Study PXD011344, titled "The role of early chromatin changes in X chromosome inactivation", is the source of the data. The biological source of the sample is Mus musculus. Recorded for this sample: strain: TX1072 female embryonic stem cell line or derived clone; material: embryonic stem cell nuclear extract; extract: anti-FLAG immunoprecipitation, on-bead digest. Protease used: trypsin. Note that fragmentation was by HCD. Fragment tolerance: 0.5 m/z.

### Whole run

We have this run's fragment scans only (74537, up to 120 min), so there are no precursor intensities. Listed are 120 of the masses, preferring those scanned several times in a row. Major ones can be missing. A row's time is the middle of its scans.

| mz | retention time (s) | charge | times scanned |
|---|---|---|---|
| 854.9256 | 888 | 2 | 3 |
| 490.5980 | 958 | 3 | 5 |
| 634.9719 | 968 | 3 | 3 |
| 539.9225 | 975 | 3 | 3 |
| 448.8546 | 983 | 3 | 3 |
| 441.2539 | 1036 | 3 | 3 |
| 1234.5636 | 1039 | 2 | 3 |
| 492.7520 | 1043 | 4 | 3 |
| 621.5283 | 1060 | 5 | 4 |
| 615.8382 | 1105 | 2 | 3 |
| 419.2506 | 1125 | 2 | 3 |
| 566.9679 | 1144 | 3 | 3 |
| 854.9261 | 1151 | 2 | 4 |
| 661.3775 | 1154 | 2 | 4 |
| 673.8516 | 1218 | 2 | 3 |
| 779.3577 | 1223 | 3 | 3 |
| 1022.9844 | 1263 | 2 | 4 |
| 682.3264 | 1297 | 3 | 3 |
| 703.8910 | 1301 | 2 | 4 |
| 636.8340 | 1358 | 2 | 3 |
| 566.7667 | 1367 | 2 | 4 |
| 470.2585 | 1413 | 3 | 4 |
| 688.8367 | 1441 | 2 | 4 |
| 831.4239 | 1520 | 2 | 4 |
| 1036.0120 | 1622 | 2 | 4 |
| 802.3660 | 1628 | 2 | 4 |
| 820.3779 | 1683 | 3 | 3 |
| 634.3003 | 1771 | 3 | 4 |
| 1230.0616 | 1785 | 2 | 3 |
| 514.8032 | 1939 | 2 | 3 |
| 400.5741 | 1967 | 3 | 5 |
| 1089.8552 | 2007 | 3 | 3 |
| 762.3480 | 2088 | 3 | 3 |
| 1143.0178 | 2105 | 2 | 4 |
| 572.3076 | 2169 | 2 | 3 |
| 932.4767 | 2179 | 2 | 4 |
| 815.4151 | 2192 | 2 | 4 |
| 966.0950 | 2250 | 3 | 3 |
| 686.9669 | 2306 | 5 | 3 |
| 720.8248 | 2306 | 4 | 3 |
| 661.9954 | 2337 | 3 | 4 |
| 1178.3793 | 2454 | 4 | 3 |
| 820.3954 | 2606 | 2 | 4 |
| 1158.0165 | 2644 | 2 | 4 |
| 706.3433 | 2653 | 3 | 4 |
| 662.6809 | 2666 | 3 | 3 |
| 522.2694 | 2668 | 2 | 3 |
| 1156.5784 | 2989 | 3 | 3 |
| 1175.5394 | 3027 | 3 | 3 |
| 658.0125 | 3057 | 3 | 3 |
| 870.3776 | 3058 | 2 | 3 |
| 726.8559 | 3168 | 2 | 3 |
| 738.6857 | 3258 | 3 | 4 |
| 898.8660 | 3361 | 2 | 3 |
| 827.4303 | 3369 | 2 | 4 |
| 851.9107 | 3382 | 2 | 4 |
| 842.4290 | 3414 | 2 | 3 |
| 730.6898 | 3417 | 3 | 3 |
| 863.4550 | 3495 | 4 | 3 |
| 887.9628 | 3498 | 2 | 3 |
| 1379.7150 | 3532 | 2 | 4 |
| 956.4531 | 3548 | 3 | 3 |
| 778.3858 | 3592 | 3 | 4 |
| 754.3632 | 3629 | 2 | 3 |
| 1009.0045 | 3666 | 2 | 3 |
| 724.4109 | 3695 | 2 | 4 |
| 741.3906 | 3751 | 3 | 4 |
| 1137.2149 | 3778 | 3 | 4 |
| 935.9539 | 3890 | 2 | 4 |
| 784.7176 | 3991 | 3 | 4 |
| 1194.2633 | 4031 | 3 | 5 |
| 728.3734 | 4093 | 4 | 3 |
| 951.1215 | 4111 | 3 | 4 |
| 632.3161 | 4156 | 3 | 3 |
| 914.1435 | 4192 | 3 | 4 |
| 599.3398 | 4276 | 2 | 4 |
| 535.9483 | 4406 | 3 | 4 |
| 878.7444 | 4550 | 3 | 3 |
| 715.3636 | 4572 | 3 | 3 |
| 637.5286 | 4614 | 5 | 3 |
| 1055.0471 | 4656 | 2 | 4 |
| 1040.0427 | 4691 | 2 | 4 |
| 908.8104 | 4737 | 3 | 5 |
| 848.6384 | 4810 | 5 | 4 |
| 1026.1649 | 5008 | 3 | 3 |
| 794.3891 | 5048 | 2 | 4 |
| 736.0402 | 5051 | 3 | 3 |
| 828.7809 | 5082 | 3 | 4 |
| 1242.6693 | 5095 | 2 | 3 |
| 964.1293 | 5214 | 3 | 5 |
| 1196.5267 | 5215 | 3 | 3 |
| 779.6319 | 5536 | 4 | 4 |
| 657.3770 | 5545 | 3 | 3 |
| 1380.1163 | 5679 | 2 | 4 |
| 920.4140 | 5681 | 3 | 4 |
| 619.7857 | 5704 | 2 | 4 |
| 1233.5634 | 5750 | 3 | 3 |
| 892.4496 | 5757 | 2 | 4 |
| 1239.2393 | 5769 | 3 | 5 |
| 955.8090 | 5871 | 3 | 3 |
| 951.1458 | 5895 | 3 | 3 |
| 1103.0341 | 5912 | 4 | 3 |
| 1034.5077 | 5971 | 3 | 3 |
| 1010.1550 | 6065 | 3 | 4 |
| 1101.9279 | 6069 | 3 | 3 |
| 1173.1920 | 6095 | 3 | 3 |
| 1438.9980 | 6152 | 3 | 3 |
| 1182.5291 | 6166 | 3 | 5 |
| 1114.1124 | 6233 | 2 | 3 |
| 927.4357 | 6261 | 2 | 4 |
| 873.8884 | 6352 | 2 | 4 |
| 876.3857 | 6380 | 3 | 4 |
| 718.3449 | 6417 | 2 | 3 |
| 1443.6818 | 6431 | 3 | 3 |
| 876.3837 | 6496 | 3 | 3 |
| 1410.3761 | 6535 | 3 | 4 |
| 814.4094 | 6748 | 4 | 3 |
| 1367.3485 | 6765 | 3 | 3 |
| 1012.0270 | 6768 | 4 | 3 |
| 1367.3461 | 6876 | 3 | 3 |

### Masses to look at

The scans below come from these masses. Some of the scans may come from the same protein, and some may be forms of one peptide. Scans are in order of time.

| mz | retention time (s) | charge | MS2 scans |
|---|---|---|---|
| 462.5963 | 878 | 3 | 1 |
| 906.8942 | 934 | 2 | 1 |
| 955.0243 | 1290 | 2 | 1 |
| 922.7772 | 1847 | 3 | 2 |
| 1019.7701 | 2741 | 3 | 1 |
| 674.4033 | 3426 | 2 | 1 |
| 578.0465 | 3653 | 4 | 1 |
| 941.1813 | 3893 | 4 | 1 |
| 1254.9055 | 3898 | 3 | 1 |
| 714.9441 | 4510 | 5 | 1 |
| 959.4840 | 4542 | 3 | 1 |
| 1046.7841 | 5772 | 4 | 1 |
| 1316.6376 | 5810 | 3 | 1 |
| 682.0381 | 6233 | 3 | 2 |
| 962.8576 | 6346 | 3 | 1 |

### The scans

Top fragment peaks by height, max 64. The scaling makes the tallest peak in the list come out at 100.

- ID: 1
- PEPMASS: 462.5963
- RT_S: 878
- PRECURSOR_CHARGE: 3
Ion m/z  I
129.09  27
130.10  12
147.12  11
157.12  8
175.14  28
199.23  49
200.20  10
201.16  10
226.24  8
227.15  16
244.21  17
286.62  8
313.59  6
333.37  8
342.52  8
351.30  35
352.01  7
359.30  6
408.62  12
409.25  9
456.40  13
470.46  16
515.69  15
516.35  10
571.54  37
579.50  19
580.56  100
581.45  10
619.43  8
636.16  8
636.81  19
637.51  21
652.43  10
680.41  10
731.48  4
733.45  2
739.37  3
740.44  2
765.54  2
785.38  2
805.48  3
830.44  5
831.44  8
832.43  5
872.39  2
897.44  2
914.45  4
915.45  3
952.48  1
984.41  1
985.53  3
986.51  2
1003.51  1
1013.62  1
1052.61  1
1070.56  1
First choice: SRLSLQESQLPK
Match confidence: moderate
Also possible: ILDEDGLLDLIR at M+1 (very low)
More than one sequence is compatible with the scan.
Peak assignments (top candidate): 147.12 y1, 286.62 y5^2, 351.30 y6^2, 129.09 y1-H2O, 227.15 b2-NH3 or y2-NH3, 244.21 y2 or b2, 515.69 y9^2 or b9^2, 571.54 y10^2 or b10^2

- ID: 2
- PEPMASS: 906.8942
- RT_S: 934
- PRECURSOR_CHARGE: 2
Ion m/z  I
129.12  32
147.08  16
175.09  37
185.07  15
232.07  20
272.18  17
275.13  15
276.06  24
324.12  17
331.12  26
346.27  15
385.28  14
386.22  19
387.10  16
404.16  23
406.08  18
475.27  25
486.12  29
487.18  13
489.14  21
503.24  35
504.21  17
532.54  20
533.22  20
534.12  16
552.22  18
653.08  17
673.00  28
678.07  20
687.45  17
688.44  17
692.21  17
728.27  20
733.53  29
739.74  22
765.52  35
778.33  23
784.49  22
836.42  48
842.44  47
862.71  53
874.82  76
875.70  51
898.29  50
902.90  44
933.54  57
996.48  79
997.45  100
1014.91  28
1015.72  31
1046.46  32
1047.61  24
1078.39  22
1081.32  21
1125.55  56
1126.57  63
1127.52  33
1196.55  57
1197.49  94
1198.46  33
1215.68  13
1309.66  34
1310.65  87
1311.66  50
First choice: GDCQVLAEGSSGSSQSGSR at M+1
Match confidence: very high
Peak assignments: 175.09 y1, 765.52 y8, 996.48 y11, 1125.55 y12, 1196.55 y13, 1309.66 y14, 276.06 b3, 404.16 b4, 503.24 b5, 687.45 b7, 386.22 b4-H2O, 486.12 b5-NH3, 475.27 a5, 487.18 b5-NH3+i

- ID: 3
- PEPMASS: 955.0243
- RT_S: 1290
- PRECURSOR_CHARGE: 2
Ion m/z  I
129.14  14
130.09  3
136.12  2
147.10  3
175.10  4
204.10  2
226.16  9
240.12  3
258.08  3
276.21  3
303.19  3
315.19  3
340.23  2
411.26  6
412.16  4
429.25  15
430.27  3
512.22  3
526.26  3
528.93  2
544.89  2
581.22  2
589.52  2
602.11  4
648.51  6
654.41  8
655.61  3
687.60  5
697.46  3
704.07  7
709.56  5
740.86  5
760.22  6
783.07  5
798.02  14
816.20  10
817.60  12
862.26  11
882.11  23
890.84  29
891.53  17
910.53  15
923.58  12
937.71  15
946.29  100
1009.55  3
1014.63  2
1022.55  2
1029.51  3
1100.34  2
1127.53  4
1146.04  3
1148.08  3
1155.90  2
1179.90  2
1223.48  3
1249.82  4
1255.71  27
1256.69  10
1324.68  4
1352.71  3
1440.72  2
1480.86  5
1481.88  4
First choice: EGKNPKPEELREIIEK
Match confidence: very high
Peak assignments: 147.10 y1, 276.21 y2, 1029.51 y8, 1255.71 y10, 1480.86 y12, 798.02 y13^2, 862.26 y14^2, 890.84 y15^2, 315.19 b3, 429.25 b4, 526.26 b5, 654.41 b6, 1009.55 b9, 817.60 b14^2, 129.14 y1-H2O, 258.08 y2-H2O, 411.26 b4-H2O, 946.29 parent-H2O^2, 430.27 b4+i, 655.61 b6+i, 1256.69 y10+i, 1481.88 y12+i

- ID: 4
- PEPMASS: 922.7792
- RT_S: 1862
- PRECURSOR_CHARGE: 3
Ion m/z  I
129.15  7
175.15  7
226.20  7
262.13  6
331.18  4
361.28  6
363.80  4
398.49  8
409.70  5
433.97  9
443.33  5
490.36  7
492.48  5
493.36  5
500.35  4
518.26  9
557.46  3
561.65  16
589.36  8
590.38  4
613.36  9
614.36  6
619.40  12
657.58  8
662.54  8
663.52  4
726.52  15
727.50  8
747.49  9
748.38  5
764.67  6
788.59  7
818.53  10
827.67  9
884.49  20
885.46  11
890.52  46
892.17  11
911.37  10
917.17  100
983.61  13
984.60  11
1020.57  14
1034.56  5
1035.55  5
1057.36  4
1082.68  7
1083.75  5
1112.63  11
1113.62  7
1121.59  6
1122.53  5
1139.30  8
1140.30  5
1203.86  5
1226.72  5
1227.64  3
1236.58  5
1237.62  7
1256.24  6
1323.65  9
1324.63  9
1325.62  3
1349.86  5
First choice: none found

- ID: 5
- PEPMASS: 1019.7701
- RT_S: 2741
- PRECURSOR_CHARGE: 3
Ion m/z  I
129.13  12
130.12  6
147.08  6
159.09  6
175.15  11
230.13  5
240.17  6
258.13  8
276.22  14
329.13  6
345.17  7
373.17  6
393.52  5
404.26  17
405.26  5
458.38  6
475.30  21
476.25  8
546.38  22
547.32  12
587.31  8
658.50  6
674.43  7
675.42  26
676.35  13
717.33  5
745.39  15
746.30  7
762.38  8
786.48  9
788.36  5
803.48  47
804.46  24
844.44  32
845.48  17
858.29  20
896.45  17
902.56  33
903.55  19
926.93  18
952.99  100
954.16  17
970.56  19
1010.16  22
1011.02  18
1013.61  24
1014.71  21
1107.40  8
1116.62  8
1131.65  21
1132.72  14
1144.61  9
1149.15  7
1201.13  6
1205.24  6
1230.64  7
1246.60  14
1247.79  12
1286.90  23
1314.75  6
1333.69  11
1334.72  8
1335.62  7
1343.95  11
First choice: KEAEESAVCAVEDMECSDTQVQEAAQTR
Match confidence: very high
Peak assignments: 175.15 y1, 276.22 y2, 404.26 y3, 475.30 y4, 546.38 y5, 675.42 y6, 803.48 y7, 902.56 y8, 1131.65 y10, 1333.69 y12, 1107.40 y20^2, 587.31 b5, 674.43 b6, 745.39 b7, 373.17 b7^2, 844.44 b8, 786.48 y7-NH3, 1013.61 y9-NH3, 240.17 b2-H2O, 717.33 a7, 1246.60 b12 or y11, 405.26 y3+i, 476.25 y4+i, 676.35 y6+i, 746.30 b7+i, 804.46 y7+i, 845.48 b8+i, 903.55 y8+i, 1132.72 y10+i, 1334.72 y12+i

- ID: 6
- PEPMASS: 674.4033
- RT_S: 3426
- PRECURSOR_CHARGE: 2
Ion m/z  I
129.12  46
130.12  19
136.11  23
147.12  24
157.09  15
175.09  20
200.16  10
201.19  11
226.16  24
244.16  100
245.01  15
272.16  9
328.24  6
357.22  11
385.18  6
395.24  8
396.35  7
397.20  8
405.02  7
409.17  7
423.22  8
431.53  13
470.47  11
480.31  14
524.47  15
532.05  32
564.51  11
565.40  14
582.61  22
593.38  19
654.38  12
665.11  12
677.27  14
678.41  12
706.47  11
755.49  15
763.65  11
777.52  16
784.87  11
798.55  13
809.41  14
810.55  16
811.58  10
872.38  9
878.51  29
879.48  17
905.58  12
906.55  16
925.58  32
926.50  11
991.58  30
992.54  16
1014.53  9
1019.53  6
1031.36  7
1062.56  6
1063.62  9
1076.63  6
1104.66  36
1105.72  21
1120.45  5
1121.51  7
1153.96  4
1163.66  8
First choice: ALTHGIIGDLLPK
Match confidence: very high
Peak assignments: 147.12 y1, 244.16 y2, 357.22 y3, 470.47 y4, 755.49 y7, 925.58 y9, 1062.56 y10, 532.05 y10^2, 1163.66 y11, 582.61 y11^2, 423.22 b4, 480.31 b5, 593.38 b6, 706.47 b7, 878.51 b9, 991.58 b10, 1104.66 b11, 129.12 y1-H2O, 226.16 y2-H2O, 157.09 a2, 395.24 a4, 565.40 a6, 1076.63 a11, 879.48 b9+i, 926.50 y9+i, 992.54 b10+i, 1105.72 b11+i

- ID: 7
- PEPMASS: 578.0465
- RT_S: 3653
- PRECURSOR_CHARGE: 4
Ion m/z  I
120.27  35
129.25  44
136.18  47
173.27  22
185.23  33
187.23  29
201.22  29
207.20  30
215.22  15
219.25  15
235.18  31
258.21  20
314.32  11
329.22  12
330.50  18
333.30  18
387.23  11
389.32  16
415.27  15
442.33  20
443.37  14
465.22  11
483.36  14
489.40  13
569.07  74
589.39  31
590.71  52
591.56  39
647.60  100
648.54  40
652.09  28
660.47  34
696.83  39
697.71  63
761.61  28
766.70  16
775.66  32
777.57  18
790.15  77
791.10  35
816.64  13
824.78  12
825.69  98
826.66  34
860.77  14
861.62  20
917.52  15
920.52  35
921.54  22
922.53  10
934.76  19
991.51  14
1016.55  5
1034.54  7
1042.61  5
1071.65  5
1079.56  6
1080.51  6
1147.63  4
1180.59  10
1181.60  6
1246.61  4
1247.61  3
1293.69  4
First choice: LAEQFAAGEVLTDMSRKEWK
Match confidence: very high
Peak assignments: 333.30 y2, 1079.56 y8, 1180.59 y9, 1293.69 y10, 647.60 y10^2, 696.83 y11^2, 465.22 y11^3, 761.61 y12^2, 790.15 y13^2, 825.69 y14^2, 934.76 y16^2, 185.23 b2, 314.32 b3, 442.33 b4, 589.39 b5, 660.47 b6, 917.52 b9, 1016.55 b10, 860.77 b16^2, 129.25 y1-H2O, 590.71 y4 or y9^2, 816.64 y14-H2O^2 or y6-NH3, 120.27 imm F, 1181.60 y9+i

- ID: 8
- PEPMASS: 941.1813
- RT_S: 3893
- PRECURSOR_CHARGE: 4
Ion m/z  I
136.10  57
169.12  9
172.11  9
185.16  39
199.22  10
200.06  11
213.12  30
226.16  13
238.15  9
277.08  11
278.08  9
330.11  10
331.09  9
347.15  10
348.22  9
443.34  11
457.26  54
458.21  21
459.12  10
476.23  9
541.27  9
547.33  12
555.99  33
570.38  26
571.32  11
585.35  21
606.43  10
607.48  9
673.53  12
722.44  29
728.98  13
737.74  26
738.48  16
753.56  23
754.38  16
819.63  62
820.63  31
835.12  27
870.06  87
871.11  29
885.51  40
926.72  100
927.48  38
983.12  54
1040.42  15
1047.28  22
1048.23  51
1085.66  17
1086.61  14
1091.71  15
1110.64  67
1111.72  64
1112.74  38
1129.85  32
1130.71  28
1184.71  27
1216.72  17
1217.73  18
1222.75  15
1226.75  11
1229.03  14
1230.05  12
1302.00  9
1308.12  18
First choice: VLYNANKNDDYDNEEILTYEEMSLYHQPANR
Match confidence: very high
Peak assignments: 457.26 y4, 585.35 y5, 722.44 y6, 885.51 y7, 443.34 y7^2, 1085.66 y9, 1216.72 y10, 673.53 y11^2, 819.63 y13^2, 870.06 y14^2, 926.72 y15^2, 983.12 y16^2, 1226.75 y20^2, 1308.12 y21^2, 1091.71 y27^3, 1129.85 y28^3, 213.12 b2, 835.12 b14^2, 1217.73 y20-H2O^2, 185.16 a2, 136.10 imm Y, 458.21 y4+i, 1086.61 y9+i

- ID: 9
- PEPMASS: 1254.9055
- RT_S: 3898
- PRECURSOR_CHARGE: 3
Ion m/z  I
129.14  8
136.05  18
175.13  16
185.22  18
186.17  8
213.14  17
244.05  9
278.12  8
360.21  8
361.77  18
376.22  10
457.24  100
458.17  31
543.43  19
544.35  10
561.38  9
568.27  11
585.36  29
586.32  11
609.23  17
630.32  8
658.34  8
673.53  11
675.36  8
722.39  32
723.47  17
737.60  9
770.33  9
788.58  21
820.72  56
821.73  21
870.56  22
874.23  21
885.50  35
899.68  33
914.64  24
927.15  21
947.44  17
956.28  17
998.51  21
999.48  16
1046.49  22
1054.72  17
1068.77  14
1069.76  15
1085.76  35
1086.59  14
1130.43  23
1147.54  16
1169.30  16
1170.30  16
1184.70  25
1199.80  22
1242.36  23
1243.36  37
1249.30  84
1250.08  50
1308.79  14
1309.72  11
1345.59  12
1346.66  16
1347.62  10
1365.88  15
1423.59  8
First choice: VLYNANKNDDYDNEEILTYEEMSLYHQPANR at M+1
Match confidence: low
Also possible: VLYNANKNDDYDN(+0.98)EEILTYEEMSLYHQPANR (very low)
Peak assignments (top candidate): 175.13 y1, 360.21 y3, 457.24 y4, 585.36 y5, 722.39 y6, 361.77 y6^2, 885.50 y7, 998.51 y8, 1085.76 y9, 1345.59 y11, 673.53 y11^2, 1169.30 y19^2, 1365.88 y22^2, 1423.59 y23^2, 213.14 b2, 376.22 b3, 561.38 b5, 675.36 b6, 1147.54 b10, 770.33 b13^2, 899.68 b15^2, 956.28 b16^2, 568.27 y5-NH3, 658.34 b6-NH3, 185.22 a2, 136.05 imm Y, 458.17 y4+i, 586.32 y5+i, 723.47 y6+i, 999.48 y8+i, 1086.59 y9+i

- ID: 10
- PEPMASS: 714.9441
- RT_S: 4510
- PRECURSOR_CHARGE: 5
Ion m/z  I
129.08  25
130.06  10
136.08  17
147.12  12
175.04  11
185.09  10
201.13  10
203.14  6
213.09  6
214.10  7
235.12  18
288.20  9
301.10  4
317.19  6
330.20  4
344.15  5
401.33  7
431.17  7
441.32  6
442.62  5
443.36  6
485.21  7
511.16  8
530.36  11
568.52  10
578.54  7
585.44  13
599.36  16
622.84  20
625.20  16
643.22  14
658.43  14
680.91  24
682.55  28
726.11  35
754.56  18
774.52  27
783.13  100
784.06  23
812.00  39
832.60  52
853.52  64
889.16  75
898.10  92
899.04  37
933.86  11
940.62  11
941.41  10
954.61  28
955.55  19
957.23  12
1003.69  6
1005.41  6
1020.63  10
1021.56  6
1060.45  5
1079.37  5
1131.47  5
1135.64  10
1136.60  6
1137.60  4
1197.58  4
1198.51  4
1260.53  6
First choice: TREMEQNNGHYFDTAIVNSDLDKAYQELLR
Match confidence: very high
Peak assignments: 175.04 y1, 288.20 y2, 401.33 y3, 201.13 y3^2, 530.36 y4, 658.43 y5, 1020.63 y8, 1135.64 y9, 568.52 y9^2, 625.20 y10^2, 682.55 y11^2, 726.11 y12^2, 783.13 y13^2, 832.60 y14^2, 889.16 y15^2, 1060.45 b9, 1197.58 b10, 680.91 b11^2, 754.56 b12^2, 812.00 b13^2, 898.10 b15^2, 954.61 b16^2, 599.36 b10^2 or b15^3, 136.08 imm Y, 1021.56 y8+i, 1136.60 y9+i, 1198.51 b10+i

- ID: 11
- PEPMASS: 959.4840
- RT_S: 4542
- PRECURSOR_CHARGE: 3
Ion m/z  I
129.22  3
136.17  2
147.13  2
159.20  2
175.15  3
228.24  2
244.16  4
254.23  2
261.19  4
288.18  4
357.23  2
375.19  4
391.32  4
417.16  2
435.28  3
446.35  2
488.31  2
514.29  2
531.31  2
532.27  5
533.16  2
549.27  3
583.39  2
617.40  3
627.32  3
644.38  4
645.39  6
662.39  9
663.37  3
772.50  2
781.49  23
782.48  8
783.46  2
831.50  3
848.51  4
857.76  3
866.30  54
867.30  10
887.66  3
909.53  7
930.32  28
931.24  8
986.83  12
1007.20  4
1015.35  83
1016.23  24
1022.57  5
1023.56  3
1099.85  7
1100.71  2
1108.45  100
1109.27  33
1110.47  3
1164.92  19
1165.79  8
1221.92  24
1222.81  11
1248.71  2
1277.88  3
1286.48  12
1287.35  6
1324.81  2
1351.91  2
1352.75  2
First choice: SSMENLWGLQPRPSASLLQPTASYSR
Match confidence: very high
Peak assignments: 583.39 y5, 781.49 y7, 391.32 y7^2, 909.53 y8, 1022.57 y9, 866.30 y16^2, 930.32 y17^2, 986.83 y18^2, 1015.35 y19^2, 1108.45 y20^2, 1164.92 y21^2, 1221.92 y22^2, 1286.48 y23^2, 435.28 b4, 549.27 b5, 662.39 b6, 848.51 b7, 244.16 y2-H2O, 288.18 b3-H2O, 531.31 b5-H2O, 532.27 b5-NH3, 644.38 b6-H2O, 645.39 b6-NH3, 831.50 b7-NH3, 147.13 a2, 136.17 imm Y, 159.20 imm W, 533.16 b5-NH3+i, 663.37 b6+i, 782.48 y7+i, 1023.56 y9+i

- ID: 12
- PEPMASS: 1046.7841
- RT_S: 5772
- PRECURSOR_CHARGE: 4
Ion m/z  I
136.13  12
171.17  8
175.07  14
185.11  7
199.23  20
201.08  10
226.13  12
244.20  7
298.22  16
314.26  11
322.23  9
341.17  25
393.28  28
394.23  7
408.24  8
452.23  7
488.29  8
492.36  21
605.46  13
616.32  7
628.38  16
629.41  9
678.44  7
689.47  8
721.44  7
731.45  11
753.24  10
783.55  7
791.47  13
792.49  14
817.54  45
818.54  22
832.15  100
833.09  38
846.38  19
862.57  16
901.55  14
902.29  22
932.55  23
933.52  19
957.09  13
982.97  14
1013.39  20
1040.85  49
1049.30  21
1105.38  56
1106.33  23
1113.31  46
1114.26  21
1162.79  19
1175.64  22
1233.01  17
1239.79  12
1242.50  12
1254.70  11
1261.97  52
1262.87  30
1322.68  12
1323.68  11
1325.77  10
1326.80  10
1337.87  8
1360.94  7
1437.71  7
First choice: VVVPPKELILAGKDAAAEYDELAEPQDFQDDPDIVAFR
Match confidence: very high
Peak assignments: 175.07 y1, 322.23 y2, 393.28 y3, 605.46 y5, 817.54 y7, 932.55 y8, 1175.64 y10, 1322.68 y11, 1437.71 y12, 783.55 y13^2, 832.15 y14^2, 199.23 b2, 298.22 b3, 862.57 b8, 488.29 b9^2, 901.55 b18^2, 982.97 b19^2, 1040.85 b20^2, 1105.38 b21^2, 1261.97 b24^2, 171.17 a2, 492.36 y4 or b5, 136.13 imm Y, 394.23 y3+i, 818.54 y7+i, 1323.68 y11+i

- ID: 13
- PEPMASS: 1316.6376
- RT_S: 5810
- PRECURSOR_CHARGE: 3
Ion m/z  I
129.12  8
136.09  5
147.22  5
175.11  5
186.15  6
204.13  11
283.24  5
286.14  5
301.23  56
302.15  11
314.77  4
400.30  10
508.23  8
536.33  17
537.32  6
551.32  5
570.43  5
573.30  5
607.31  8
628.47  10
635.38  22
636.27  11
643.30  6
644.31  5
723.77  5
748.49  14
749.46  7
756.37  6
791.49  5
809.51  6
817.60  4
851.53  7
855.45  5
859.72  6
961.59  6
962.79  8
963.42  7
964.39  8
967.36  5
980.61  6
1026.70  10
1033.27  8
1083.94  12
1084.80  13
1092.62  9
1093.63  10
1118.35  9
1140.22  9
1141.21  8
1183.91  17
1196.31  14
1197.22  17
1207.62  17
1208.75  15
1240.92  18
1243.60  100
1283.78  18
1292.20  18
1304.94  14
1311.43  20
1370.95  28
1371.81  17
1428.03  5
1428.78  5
First choice: GDILHVISQEDPNWWQAYREGDEDNQPLAGLVPGK at M+1
Match confidence: very low
Peak assignments: 147.22 y1, 204.13 y2, 301.23 y3, 400.30 y4, 570.43 y6, 851.53 y9, 1093.63 y11, 1208.75 y12, 1370.95 y24^2, 286.14 b3, 536.33 b5, 635.38 b6, 748.49 b7, 1092.62 b10, 1207.62 b11, 129.12 y1-H2O, 186.15 y2-H2O, 283.24 y3-H2O, 961.59 y10-H2O, 607.31 a6, 136.09 imm Y, 537.32 b5+i, 636.27 b6+i, 749.46 b7+i

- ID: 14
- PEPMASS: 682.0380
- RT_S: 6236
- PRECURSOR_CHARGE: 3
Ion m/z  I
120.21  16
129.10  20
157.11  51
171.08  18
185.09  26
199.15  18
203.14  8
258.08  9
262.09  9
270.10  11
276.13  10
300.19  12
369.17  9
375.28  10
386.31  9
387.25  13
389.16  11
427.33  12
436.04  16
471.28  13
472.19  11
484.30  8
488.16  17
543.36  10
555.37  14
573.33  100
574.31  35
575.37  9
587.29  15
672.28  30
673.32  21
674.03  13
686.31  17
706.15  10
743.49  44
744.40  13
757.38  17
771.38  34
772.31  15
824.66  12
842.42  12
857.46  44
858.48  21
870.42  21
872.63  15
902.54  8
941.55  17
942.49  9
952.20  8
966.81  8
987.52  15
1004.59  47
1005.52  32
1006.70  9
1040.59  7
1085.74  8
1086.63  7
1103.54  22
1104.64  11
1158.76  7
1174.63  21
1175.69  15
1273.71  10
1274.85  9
First choice: ALDSDAVVVAVFNGLPTVEK
Match confidence: very high
Peak assignments: 276.13 y2, 375.28 y3, 573.33 y5, 686.31 y6, 743.49 y7, 857.46 y8, 1004.59 y9, 1103.54 y10, 1174.63 y11, 1273.71 y12, 185.09 b2, 300.19 b3, 387.25 b4, 672.28 b7, 771.38 b8, 870.42 b9, 941.55 b10, 471.28 b10^2, 1040.59 b11, 129.10 y1-H2O, 543.36 y10-H2O^2, 369.17 b4-H2O, 484.30 b5-H2O, 157.11 a2, 842.42 a9, 555.37 y5-H2O or b6-H2O, 987.52 y9-NH3 or y19^2, 120.21 imm F, 574.31 y5+i, 744.40 y7+i, 772.31 b8+i, 858.48 y8+i, 942.49 b10+i, 1005.52 y9+i, 1104.64 y10+i, 1175.69 y11+i, 1274.85 y12+i

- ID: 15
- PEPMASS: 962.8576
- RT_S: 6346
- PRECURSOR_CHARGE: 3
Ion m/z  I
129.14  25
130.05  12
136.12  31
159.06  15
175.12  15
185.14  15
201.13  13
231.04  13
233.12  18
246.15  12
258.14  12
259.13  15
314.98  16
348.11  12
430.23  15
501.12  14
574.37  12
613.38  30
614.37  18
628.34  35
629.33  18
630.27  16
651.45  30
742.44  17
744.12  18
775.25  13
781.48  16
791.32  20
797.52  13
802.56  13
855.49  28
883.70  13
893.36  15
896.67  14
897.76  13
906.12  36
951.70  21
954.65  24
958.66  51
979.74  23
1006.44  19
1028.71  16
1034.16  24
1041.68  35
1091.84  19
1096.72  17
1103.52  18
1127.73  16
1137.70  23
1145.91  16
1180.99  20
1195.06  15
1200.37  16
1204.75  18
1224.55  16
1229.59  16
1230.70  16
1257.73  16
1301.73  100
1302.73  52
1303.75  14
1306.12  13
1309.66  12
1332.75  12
First choice: VLKNNIDSIFEVGGVPYSVLEPVLER
Match confidence: high
Peak assignments: 175.12 y1, 613.38 y5, 742.44 y6, 855.49 y7, 954.65 y8, 1041.68 y9, 1204.75 y10, 1301.73 y11, 651.45 y11^2, 797.52 b7, 744.12 b14^2, 1137.70 b21^2, 185.14 a2, 136.12 imm Y, 1302.73 y11+i

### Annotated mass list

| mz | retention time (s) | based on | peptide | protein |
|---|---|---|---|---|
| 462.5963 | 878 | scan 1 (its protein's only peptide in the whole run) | SRLSLQESQLPK (uncertain) | Plekha1, if the peptide is right (rests on one peptide) |
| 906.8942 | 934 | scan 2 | GDCQVLAEGSSGSSQSGSR at M+1 | Trim37 |
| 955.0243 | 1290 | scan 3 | EGKNPKPEELREIIEK | Pals1 |
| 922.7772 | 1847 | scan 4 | unassigned | - |
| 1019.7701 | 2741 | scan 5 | KEAEESAVCAVEDMECSDTQVQEAAQTR | Vrk1 |
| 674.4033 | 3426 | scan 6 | ALTHGIIGDLLPK | Trim37 |
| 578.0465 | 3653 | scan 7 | LAEQFAAGEVLTDMSRKEWK | Vrk1 |
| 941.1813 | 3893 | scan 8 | VLYNANKNDDYDNEEILTYEEMSLYHQPANR | Pals1 |
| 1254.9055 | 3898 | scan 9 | VLYNANKNDDYDNEEILTYEEMSLYHQPANR at M+1 (uncertain) | Pals1, if the peptide is right |
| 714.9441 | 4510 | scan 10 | TREMEQNNGHYFDTAIVNSDLDKAYQELLR | Pals1 |
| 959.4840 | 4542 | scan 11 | SSMENLWGLQPRPSASLLQPTASYSR | Trim37 |
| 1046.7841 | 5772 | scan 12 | VVVPPKELILAGKDAAAEYDELAEPQDFQDDPDIVAFR | Dctn4 |
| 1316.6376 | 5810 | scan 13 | GDILHVISQEDPNWWQAYREGDEDNQPLAGLVPGK at M+1 (only a guess) | Pals1, if the peptide is right |
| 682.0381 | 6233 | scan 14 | ALDSDAVVVAVFNGLPTVEK | Trim37 |
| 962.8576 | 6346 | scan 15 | VLKNNIDSIFEVGGVPYSVLEPVLER | Eloa |

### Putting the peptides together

- Scans 2, 6, 11 and 14: 4 peptides of E3 ubiquitin-protein ligase TRIM37 (Trim37, Q6PCX9). These scans cover residues 630-655, 787-805, 811-823 and 831-850 of its 961 residues.
- Scans 3, 8 and 10: 3 peptides of Protein PALS1 (Pals1, Q9JLB2). These scans cover residues 448-478 and 612-657 of its 675 residues. Scans 9 and 13 may belong here too.
- Scans 5 and 7: 2 peptides of Serine/threonine-protein kinase VRK1 (Vrk1, Q80X41). These scans cover residues 19-38 and 360-387 of its 440 residues.